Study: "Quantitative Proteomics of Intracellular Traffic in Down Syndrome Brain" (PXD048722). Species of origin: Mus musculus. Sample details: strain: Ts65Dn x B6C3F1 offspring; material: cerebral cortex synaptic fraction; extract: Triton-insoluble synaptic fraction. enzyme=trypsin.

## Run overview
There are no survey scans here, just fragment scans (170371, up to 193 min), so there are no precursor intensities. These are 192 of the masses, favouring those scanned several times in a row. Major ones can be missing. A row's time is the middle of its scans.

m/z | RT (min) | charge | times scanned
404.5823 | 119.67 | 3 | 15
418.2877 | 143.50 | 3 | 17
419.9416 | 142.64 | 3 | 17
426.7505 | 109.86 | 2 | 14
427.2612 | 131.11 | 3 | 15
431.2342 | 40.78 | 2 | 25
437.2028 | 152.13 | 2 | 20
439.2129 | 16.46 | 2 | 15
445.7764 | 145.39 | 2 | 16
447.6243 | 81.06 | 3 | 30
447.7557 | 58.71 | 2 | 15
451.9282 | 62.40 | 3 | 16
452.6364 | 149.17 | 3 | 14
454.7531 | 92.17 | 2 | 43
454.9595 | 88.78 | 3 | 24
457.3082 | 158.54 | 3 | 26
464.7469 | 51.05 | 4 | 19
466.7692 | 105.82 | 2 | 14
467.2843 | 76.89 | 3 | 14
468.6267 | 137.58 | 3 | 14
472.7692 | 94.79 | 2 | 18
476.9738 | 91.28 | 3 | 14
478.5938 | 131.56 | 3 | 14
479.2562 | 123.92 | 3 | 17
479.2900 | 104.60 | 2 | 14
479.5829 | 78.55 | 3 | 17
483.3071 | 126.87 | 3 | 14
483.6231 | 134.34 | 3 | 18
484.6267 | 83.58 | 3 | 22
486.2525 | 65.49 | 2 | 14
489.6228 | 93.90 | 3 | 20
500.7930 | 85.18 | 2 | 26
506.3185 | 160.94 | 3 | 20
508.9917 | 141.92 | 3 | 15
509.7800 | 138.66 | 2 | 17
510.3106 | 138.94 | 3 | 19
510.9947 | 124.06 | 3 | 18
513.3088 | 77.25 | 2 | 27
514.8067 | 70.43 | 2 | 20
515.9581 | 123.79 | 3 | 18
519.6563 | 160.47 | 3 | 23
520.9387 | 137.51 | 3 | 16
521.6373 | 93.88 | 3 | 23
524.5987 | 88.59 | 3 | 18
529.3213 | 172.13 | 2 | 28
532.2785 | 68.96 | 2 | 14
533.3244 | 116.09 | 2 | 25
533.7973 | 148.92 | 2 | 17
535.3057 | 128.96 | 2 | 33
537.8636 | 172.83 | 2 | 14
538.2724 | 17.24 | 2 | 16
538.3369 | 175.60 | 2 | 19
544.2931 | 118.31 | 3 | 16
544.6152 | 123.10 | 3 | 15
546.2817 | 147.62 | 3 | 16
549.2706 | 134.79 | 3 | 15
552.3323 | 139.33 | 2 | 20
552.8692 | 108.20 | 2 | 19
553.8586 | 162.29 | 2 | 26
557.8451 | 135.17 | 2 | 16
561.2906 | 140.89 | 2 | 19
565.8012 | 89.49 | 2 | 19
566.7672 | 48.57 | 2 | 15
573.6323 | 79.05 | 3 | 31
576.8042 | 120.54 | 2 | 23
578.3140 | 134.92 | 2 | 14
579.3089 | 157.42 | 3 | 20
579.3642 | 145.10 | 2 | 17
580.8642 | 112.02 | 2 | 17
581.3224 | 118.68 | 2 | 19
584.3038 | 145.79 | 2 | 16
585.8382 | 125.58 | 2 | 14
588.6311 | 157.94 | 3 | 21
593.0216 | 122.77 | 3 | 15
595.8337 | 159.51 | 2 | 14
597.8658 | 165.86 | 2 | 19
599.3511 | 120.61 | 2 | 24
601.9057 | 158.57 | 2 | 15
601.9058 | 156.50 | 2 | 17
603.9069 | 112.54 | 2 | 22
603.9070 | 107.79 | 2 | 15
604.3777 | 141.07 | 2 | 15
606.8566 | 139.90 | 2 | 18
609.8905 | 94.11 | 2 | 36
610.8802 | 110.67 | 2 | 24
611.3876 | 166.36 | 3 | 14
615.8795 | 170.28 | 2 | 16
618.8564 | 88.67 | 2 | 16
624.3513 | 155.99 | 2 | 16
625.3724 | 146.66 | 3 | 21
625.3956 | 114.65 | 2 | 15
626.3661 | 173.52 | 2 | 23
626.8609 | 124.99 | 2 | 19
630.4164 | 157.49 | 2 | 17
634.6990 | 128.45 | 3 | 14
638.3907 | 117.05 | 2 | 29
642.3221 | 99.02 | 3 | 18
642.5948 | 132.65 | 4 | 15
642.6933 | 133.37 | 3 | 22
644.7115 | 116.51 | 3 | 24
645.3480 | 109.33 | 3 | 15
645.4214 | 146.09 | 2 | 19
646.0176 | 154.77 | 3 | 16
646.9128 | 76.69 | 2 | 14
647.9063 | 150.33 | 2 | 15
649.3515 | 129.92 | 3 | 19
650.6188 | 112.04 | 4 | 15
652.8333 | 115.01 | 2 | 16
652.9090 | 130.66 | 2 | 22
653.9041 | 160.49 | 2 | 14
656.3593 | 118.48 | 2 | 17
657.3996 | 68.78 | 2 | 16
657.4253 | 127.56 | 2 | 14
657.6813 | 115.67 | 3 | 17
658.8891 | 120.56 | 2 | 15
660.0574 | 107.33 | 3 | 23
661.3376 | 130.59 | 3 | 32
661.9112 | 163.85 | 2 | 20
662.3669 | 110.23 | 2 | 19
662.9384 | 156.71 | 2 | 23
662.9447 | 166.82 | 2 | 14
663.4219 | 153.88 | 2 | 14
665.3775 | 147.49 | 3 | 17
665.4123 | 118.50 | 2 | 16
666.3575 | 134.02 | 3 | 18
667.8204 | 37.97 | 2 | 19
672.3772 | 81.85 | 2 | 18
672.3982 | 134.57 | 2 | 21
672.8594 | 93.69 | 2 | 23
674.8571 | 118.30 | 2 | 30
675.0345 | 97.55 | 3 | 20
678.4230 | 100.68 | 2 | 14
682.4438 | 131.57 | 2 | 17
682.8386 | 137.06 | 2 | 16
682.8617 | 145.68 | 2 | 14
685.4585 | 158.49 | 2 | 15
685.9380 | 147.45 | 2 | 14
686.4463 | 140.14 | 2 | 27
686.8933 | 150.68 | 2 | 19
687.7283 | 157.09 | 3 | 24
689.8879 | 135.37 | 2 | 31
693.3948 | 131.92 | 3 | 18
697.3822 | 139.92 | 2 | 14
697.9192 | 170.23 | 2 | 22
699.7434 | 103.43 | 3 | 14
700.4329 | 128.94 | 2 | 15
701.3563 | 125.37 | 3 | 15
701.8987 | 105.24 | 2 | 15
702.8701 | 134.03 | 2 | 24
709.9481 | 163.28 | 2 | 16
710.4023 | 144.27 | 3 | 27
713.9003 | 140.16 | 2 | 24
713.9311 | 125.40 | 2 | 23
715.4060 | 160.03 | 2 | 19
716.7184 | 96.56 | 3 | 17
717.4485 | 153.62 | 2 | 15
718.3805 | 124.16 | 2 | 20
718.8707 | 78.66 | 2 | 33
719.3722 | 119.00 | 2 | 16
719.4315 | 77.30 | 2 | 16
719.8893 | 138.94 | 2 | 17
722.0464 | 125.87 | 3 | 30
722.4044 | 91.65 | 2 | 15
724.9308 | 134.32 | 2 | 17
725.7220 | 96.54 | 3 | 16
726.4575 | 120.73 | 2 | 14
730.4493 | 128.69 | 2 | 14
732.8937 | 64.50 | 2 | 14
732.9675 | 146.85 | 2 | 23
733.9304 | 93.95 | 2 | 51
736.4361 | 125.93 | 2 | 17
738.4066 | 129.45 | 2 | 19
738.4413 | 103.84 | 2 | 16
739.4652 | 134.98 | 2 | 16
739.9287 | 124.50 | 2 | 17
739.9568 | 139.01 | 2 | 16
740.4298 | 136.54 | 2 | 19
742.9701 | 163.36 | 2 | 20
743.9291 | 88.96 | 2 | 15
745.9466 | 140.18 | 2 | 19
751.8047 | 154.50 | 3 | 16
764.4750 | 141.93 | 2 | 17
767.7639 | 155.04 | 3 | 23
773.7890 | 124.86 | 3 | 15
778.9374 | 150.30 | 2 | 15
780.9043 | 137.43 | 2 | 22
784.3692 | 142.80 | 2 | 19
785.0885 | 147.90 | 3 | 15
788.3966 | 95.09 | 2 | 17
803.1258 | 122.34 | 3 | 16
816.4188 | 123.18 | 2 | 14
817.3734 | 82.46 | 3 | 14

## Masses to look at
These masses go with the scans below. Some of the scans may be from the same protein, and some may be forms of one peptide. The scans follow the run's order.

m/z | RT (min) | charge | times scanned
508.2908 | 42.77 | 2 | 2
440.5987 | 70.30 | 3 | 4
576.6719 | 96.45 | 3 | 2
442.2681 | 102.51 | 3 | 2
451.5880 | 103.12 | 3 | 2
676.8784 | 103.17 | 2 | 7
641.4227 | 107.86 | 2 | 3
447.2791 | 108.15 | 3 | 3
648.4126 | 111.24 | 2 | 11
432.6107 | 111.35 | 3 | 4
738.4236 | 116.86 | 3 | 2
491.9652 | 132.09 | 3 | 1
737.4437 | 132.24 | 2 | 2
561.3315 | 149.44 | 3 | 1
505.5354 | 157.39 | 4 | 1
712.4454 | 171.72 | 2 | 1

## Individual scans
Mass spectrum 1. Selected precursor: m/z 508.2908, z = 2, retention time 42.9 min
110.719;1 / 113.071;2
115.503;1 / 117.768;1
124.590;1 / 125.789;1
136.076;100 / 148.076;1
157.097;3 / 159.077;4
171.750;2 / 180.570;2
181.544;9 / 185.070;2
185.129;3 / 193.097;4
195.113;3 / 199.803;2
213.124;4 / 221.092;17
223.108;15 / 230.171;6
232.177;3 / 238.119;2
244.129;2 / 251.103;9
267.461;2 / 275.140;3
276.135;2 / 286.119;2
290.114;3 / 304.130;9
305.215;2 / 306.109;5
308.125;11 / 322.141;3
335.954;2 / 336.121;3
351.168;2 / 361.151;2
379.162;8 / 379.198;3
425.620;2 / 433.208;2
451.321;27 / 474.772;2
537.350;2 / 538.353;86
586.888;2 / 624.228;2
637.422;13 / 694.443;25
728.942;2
Best candidate: ASYGVSK[TMTpro], probability 0.95
Source protein: Heterogeneous nuclear ribonucleoprotein U (Hnrnpu, Q8VEK3)
Ions assigned: y(1) 451.321, y(2) 538.353, y(3) 637.422, y(4) 694.443, b(2) 159.077, b(3) 322.141, b(4) 379.162, b(3)-18 304.130, b(4)-18 361.151, a(4) 351.168, int GV 157.097, int YG-28 193.097, int YG 221.092, int SY-28 223.108, int GVS 244.129, int SY 251.103, int SYG-18 290.114, int SYG 308.125, Imm-Y 136.076, cleaved tag 305.215

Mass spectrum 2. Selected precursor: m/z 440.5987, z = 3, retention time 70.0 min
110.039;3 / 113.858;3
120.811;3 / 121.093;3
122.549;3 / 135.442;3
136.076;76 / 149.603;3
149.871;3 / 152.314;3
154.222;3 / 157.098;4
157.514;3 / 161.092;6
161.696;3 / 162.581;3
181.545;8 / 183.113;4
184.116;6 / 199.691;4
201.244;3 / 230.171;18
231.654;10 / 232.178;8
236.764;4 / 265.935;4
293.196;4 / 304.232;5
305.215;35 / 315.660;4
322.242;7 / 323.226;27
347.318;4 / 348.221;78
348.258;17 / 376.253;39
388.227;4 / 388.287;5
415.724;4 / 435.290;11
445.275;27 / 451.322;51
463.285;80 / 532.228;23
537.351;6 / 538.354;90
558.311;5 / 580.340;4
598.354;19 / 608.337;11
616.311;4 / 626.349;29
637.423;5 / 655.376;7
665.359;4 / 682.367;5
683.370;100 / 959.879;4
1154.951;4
Compared with scan 1, this peptide measures about 304.21 Da heavier. The peaks in common include scan 1's y(1), y(2) and y(3). Shifted by that mass: scan 1's b(2) to 463.285, b(3) to 626.349, b(4) to 683.370.
Best candidate: [TMTpro]-ASYGVSK[TMTpro], probability 0.99
Source protein: Heterogeneous nuclear ribonucleoprotein U (Hnrnpu, Q8VEK3)
Ions assigned: y(1) 451.322, y(2) 538.354, y(3) 637.423, b(1) 376.253, b(2) 463.285, b(3) 626.349, b(4) 683.370, b(2)-18 445.275, b(3)-18 608.337, b(4)-18 665.359, a(1) 348.258, a(2) 435.290, a(3) 598.354, a(4) 655.376, int GV 157.098, Imm-Y 136.076, cleaved tag 305.215

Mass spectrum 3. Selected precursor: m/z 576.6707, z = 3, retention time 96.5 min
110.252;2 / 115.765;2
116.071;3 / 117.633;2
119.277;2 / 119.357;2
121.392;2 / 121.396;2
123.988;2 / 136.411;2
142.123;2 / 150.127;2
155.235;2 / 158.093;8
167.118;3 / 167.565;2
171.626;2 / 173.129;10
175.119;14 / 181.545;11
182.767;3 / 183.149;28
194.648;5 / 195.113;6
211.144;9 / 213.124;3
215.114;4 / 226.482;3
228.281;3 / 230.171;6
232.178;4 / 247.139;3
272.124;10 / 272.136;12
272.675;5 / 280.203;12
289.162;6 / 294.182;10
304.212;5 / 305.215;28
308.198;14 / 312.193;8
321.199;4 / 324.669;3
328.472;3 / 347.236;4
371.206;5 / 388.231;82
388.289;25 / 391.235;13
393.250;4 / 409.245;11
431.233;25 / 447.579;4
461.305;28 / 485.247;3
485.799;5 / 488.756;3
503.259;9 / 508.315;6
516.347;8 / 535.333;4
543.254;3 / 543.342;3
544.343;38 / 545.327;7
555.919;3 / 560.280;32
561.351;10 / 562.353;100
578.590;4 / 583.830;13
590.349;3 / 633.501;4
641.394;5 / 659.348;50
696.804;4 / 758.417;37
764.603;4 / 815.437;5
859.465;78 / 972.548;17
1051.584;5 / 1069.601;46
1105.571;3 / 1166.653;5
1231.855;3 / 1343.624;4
Best candidate: EK[TMTpro]PPITVVGDVGGR, probability 0.99
Source protein: Phosphoribosyl pyrophosphate synthase-associated protein 1 (Prpsap1, Q9D0M1) (or a close relative)
Ions assigned: y(1) 175.119, y(3) 289.162, y(4) 388.231, y(5) 503.259, y(6) 560.280, y(7) 659.348, y(8) 758.417, y(9) 859.465, y(10) 972.548, y(11) 1069.601, y(12) 1166.653, y(12)(2+) 583.830, b(2) 562.353, b(6)(2+) 485.799, b(7)(2+) 535.333, y(1)-17 158.093, y(2)-17 215.114, y(3)-17 272.136, y(4)-17 371.206, y(5)-18 485.247, y(6)-17 543.254, y(11)-18 1051.584, b(2)-18 544.343, b(2)-17 545.327, b(2)-18(2+) 272.675, b(3)-18 641.394, b(3)-18(2+) 321.199, int PP-28 167.118, int PI-28 183.149, int PP 195.113, int PI 211.144, int VGD 272.124, int PIT-18 294.182, int PPI 308.198, int PIT 312.193, int PPIT 409.245, int PPITV 508.315, cleaved tag 305.215

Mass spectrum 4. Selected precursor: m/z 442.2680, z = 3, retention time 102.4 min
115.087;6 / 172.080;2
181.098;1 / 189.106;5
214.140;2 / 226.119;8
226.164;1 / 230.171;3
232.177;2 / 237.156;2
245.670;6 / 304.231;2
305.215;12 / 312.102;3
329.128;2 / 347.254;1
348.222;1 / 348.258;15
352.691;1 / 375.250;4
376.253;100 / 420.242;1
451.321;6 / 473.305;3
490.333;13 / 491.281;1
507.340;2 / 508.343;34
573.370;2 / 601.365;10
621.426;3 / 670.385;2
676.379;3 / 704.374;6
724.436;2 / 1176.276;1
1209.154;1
Best candidate: [TMTpro]-APQCLGK[TMTpro], probability 0.99
Source protein: Heterogeneous nuclear ribonucleoprotein U (Hnrnpu, Q8VEK3)
Ions assigned: y(1) 451.321, y(1)(2+) 226.164, y(2) 508.343, y(3) 621.426, y(4) 724.436, b(1) 376.253, b(2) 473.305, b(3) 601.365, b(4) 704.374, y(2)-18 490.333, a(1) 348.258, a(3) 573.370, a(4) 676.379, int PQ 226.119, int PQC 329.128, cleaved tag 305.215

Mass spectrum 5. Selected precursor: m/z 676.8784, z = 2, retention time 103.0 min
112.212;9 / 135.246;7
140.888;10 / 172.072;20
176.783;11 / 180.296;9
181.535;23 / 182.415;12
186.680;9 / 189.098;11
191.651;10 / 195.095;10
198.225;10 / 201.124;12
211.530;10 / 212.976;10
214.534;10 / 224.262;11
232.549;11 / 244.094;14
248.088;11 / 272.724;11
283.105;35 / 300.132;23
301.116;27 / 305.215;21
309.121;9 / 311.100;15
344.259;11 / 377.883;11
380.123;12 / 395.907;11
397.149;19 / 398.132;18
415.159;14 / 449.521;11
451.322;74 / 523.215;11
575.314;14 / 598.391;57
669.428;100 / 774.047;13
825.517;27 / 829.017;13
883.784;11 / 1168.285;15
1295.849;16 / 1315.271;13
Best candidate: NGQDLGVAFK[TMTpro], probability 0.99
Source protein: Heterogeneous nuclear ribonucleoprotein U (Hnrnpu, Q8VEK3)
Ions assigned: y(1) 451.322, y(2) 598.391, y(3) 669.428, y(5) 825.517, b(2) 172.072, b(3) 300.132, b(4) 415.159, b(3)-17 283.105, b(4)-18 397.149, b(4)-17 398.132, int QD 244.094, int GQD 301.116, cleaved tag 305.215

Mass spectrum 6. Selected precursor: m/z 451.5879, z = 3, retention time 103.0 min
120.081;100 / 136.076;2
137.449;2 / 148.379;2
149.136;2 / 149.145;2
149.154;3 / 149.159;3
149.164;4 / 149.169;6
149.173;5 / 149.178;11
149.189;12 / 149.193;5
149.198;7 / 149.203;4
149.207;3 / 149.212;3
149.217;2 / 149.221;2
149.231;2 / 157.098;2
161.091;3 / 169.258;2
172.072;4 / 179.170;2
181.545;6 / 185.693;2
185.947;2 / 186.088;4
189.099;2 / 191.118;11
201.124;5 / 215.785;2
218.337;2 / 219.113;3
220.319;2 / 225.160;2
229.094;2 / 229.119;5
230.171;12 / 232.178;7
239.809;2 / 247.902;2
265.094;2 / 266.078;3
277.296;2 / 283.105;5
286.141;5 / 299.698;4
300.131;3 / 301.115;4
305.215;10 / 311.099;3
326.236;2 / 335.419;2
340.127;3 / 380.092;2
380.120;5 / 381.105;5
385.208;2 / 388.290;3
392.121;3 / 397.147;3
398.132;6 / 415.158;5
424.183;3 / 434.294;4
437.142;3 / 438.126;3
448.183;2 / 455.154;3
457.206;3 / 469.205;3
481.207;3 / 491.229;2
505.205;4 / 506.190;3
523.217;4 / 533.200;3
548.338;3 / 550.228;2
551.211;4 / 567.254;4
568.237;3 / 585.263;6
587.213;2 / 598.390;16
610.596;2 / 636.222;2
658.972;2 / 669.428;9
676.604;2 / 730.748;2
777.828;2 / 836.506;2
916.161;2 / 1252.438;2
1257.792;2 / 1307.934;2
The same neutral mass as scan 5, in a different charge state and at about the same time. Shared peaks include that scan's b(2), b(3), b(4), y(2) and y(3).
Best candidate: NGQDLGVAFK[TMTpro], probability 0.99
Source protein: Heterogeneous nuclear ribonucleoprotein U (Hnrnpu, Q8VEK3)
Ions assigned: y(2) 598.390, y(2)(2+) 299.698, y(3) 669.428, b(2) 172.072, b(3) 300.131, b(4) 415.158, b(6) 585.263, y(1)-17 434.294, b(3)-17 283.105, b(4)-18 397.147, b(4)-17 398.132, b(6)-18 567.254, b(6)-17 568.237, int DLG 286.141, int GQD 301.115, int DLGV 385.208, Imm-F 120.081, cleaved tag 305.215

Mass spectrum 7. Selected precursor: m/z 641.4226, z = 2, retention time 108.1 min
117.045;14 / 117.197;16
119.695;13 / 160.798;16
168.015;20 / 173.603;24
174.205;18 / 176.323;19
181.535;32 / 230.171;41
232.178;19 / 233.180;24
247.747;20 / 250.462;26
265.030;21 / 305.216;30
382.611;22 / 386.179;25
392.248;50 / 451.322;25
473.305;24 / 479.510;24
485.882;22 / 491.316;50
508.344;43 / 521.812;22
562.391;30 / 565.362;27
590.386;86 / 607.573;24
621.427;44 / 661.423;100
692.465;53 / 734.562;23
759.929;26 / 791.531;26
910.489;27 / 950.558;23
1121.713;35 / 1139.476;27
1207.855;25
Best candidate: [TMTpro]-SVVALGK[TMTpro], probability 0.99
Source protein: Enoyl-CoA hydratase domain-containing protein 3, mitochondrial (Echdc3, Q9D7J9)
Ions assigned: y(1) 451.322, y(2) 508.344, y(3) 621.427, y(4) 692.465, y(5) 791.531, b(1) 392.248, b(2) 491.316, b(3) 590.386, b(4) 661.423, b(2)-18 473.305, a(3) 562.391, cleaved tag 305.216

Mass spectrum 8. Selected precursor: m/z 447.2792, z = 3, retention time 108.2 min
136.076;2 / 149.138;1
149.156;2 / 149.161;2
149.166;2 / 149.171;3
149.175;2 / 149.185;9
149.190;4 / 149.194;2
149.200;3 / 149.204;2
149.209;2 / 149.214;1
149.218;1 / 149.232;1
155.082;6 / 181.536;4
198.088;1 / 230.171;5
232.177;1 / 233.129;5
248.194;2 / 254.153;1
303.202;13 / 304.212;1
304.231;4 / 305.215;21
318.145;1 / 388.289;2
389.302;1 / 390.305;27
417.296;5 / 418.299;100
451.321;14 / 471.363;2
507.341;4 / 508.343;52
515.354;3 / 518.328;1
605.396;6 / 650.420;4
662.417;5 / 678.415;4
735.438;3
Best candidate: [TMTpro]-LPYGPGK[TMTpro], probability 0.99
Source protein: Secretogranin-2 (Scg2, Q03517)
Ions assigned: y(1) 451.321, y(2) 508.343, y(3) 605.396, y(3)(2+) 303.202, y(4) 662.417, b(1) 418.299, b(2) 515.354, b(3) 678.415, b(4) 735.438, a(1) 390.305, a(3) 650.420, int GP 155.082, int PYG 318.145, Imm-Y 136.076, cleaved tag 305.215

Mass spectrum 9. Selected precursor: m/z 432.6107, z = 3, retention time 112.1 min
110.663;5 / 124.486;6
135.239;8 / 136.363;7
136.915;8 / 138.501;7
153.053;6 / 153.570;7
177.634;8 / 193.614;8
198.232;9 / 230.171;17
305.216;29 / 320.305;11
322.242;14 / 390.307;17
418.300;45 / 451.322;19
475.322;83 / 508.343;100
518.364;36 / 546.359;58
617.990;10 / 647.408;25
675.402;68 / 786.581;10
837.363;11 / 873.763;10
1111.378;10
Best candidate: [TMTpro]-LGAELGK[TMTpro], probability 0.99
Source protein: Phosphoribosyl pyrophosphate synthase-associated protein 1 (Prpsap1, Q9D0M1)
Ions assigned: y(1) 451.322, y(2) 508.343, b(1) 418.300, b(2) 475.322, b(3) 546.359, b(4) 675.402, a(1) 390.307, a(3) 518.364, a(4) 647.408, cleaved tag 305.216

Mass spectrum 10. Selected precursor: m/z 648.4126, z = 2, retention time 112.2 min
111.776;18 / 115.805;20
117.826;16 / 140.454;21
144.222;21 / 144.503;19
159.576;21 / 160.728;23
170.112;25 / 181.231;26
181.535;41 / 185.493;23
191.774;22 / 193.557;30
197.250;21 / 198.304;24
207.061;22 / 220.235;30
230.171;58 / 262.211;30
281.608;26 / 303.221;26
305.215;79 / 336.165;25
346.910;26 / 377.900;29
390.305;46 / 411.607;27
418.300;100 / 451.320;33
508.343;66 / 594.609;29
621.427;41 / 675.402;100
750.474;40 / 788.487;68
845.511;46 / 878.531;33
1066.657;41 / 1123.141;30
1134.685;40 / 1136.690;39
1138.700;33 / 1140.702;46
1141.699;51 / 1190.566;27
The same neutral mass as scan 9, at another charge and at about the same time. The peaks in common include that scan's b(1), b(4), y(1) and y(2).
Best candidate: [TMTpro]-LGAELGK[TMTpro], probability 0.95
Source protein: Phosphoribosyl pyrophosphate synthase-associated protein 1 (Prpsap1, Q9D0M1)
Ions assigned: y(1) 451.320, y(2) 508.343, y(3) 621.427, y(4) 750.474, y(6) 878.531, b(1) 418.300, b(4) 675.402, b(5) 788.487, b(6) 845.511, a(1) 390.305, cleaved tag 305.215

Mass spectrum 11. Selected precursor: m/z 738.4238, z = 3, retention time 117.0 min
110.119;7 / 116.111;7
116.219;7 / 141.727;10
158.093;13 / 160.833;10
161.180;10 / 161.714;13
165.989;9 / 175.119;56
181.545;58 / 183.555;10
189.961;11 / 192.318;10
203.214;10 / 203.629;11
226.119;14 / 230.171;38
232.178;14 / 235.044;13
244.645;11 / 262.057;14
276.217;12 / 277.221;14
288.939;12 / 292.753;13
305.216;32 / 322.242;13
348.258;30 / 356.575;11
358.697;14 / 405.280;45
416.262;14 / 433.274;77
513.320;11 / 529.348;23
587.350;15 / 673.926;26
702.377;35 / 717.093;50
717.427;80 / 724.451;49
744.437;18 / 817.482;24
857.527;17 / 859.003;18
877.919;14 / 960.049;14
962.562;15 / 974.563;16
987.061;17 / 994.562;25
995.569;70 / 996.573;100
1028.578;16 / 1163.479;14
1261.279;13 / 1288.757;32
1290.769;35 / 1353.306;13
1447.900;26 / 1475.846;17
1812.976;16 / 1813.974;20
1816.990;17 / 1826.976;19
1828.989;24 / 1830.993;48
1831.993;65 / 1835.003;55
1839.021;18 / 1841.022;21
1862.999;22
Best candidate: [TMTpro]-QM[Oxidation]ADTGK[TMTpro]LNTLLQR, probability 0.99
Source protein: Heterogeneous nuclear ribonucleoprotein U (Hnrnpu, Q8VEK3)
Ions assigned: y(1) 175.119, y(3) 416.262, y(4) 529.348, y(6) 744.437, y(7) 857.527, y(9)(2+) 673.926, y(10) 1447.900, y(10)(2+) 724.451, y(12)(2+) 817.482, b(1) 433.274, y(1)-17 158.093, b(3)-64 587.350, b(4)-64 702.377, a(1) 405.280, precursor-64(3+) 717.093, cleaved tag 305.216, precursor-64(3+) iso1 717.427

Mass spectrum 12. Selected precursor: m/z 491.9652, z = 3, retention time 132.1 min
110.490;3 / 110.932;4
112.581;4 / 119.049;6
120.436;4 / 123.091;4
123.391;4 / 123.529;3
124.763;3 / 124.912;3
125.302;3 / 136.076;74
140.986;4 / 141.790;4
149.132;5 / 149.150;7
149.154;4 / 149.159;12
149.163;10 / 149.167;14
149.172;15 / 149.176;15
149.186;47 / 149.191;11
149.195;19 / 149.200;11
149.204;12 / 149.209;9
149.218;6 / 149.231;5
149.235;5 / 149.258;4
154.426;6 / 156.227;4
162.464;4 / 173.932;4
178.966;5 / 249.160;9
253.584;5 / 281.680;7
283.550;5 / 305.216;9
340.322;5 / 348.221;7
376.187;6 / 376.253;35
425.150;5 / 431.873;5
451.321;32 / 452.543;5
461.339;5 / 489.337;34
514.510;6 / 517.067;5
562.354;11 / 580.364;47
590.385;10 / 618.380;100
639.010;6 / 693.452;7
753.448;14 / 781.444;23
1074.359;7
Best candidate: [TMTpro]-ALEYIEK[TMTpro], probability 0.98
Source protein: Secretogranin-2 (Scg2, Q03517)
Ions assigned: y(1) 451.321, y(2) 580.364, y(3) 693.452, b(1) 376.253, b(2) 489.337, b(3) 618.380, b(4) 781.444, y(2)-18 562.354, y(2)-18(2+) 281.680, a(2) 461.339, a(3) 590.385, a(4) 753.448, Imm-Y 136.076, cleaved tag 305.216

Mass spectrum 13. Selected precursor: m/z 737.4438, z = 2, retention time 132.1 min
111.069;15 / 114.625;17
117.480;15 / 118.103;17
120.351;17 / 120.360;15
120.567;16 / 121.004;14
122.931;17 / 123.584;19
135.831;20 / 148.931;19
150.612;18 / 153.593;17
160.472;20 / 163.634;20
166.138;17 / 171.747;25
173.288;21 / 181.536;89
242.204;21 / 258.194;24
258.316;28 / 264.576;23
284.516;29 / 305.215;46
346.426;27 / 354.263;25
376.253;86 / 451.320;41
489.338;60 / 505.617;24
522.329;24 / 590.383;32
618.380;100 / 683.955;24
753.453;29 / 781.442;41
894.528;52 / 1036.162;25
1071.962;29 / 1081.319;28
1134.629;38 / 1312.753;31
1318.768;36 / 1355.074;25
The same neutral mass as scan 12, in a different charge state and at about the same time. Shared peaks include that scan's b(1), b(2), b(3), b(4) and y(1).
Best candidate: [TMTpro]-ALEYIEK[TMTpro], probability 0.98
Source protein: Secretogranin-2 (Scg2, Q03517)
Ions assigned: y(1) 451.320, b(1) 376.253, b(2) 489.338, b(3) 618.380, b(4) 781.442, b(5) 894.528, a(3) 590.383, a(4) 753.453, cleaved tag 305.215

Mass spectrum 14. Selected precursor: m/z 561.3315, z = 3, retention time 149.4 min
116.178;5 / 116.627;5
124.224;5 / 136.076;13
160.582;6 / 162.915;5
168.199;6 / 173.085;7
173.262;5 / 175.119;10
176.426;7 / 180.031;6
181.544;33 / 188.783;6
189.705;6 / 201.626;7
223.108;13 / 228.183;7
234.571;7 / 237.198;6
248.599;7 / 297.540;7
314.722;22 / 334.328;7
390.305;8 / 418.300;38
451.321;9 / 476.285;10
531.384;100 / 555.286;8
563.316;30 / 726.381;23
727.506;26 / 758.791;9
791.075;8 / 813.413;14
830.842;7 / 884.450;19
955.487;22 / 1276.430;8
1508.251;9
Best candidate: [TMTpro]-ILPVAASYSTVTR, probability 0.99
Source protein: Gamma-tubulin complex component 2 (Tubgcp2, Q921G8)
Ions assigned: y(1) 175.119, y(4) 476.285, y(5) 563.316, y(6) 726.381, y(7) 813.413, y(8) 884.450, y(9) 955.487, b(1) 418.300, b(2) 531.384, b(4) 727.506, a(1) 390.305, Imm-Y 136.076

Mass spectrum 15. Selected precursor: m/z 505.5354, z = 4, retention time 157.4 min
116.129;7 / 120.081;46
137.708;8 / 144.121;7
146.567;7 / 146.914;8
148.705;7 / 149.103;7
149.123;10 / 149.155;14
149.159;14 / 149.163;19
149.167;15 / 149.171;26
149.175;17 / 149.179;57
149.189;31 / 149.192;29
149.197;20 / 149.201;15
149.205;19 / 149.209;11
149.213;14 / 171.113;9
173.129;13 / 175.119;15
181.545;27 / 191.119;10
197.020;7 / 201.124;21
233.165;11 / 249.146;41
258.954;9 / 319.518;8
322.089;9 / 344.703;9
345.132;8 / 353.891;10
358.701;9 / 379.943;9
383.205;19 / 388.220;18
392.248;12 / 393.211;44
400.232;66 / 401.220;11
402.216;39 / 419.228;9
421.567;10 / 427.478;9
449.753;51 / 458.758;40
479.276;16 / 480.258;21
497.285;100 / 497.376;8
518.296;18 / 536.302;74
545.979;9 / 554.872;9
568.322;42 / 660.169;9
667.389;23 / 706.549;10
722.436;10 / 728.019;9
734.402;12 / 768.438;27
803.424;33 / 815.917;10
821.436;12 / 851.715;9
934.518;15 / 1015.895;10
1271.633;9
Best candidate: [TMTpro]-SSGPTSLFAVTVAPPGAR, probability 0.99
Source protein: Heterogeneous nuclear ribonucleoprotein U (Hnrnpu, Q8VEK3)
Ions assigned: y(1) 175.119, y(4) 400.232, y(5) 497.285, y(5)(2+) 249.146, y(6) 568.322, y(7) 667.389, y(8) 768.438, b(1) 392.248, b(2) 479.276, b(3) 536.302, b(5) 734.402, b(6) 821.436, b(7) 934.518, y(4)-17 383.205, y(5)-17 480.258, b(3)-18 518.296, b(6)-18 803.424, int AV 171.113, int SL-28 173.129, int SL 201.124, int SLFA 419.228, Imm-F 120.081

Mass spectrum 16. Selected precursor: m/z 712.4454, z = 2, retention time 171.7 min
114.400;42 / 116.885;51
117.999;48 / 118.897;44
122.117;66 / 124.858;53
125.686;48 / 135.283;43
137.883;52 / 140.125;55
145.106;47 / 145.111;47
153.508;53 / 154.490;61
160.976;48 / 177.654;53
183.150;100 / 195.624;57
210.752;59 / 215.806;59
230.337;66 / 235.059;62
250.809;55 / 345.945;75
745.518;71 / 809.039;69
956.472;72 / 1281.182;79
Best candidate: [TMTpro]-LILTPPAAPLN, probability 0.60
Source protein: Hormone-sensitive lipase (Lipe, P54310), if the peptide is right
Ions assigned: b(4) 745.518

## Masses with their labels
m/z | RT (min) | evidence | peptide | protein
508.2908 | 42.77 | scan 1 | ASYGVSK[TMTpro] | Hnrnpu
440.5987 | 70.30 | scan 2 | [TMTpro]-ASYGVSK[TMTpro] | Hnrnpu
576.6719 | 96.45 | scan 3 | EK[TMTpro]PPITVVGDVGGR | Prpsap1 (or a close relative)
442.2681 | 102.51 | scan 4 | [TMTpro]-APQCLGK[TMTpro] | Hnrnpu
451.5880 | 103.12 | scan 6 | NGQDLGVAFK[TMTpro] | Hnrnpu
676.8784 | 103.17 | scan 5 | NGQDLGVAFK[TMTpro] | Hnrnpu
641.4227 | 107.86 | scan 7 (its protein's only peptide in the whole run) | [TMTpro]-SVVALGK[TMTpro] | Echdc3 (rests on one peptide)
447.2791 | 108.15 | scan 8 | [TMTpro]-LPYGPGK[TMTpro] | Scg2
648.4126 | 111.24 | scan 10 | [TMTpro]-LGAELGK[TMTpro] | Prpsap1
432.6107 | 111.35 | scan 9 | [TMTpro]-LGAELGK[TMTpro] | Prpsap1
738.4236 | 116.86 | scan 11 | [TMTpro]-QM[Oxidation]ADTGK[TMTpro]LNTLLQR | Hnrnpu
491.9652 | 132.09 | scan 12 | [TMTpro]-ALEYIEK[TMTpro] | Scg2
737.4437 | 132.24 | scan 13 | [TMTpro]-ALEYIEK[TMTpro] | Scg2
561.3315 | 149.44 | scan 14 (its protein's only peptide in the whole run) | [TMTpro]-ILPVAASYSTVTR | Tubgcp2 (rests on one peptide)
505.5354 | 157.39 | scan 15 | [TMTpro]-SSGPTSLFAVTVAPPGAR | Hnrnpu
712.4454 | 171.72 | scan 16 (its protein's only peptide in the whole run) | [TMTpro]-LILTPPAAPLN (uncertain) | Lipe, if the peptide is right (rests on one peptide)

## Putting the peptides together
- Scans 1, 2, 4, 5, 6, 11 and 15: 5 peptides of Heterogeneous nuclear ribonucleoprotein U (Hnrnpu, Q8VEK3). These scans cover residues 182-199, 301-307, 400-409 and 521-541 of its 800 residues.
- Scans 3, 9 and 10: 2 peptides of Phosphoribosyl pyrophosphate synthase-associated protein 1 (Prpsap1, Q9D0M1). These scans cover residues 30-36 and 237-250 of its 356 residues. 1 of the peptides could also come from a close relative.
- Scans 8, 12 and 13: 2 peptides of Secretogranin-2 (Scg2, Q03517). These scans cover residues 58-64 and 468-474 of its 617 residues.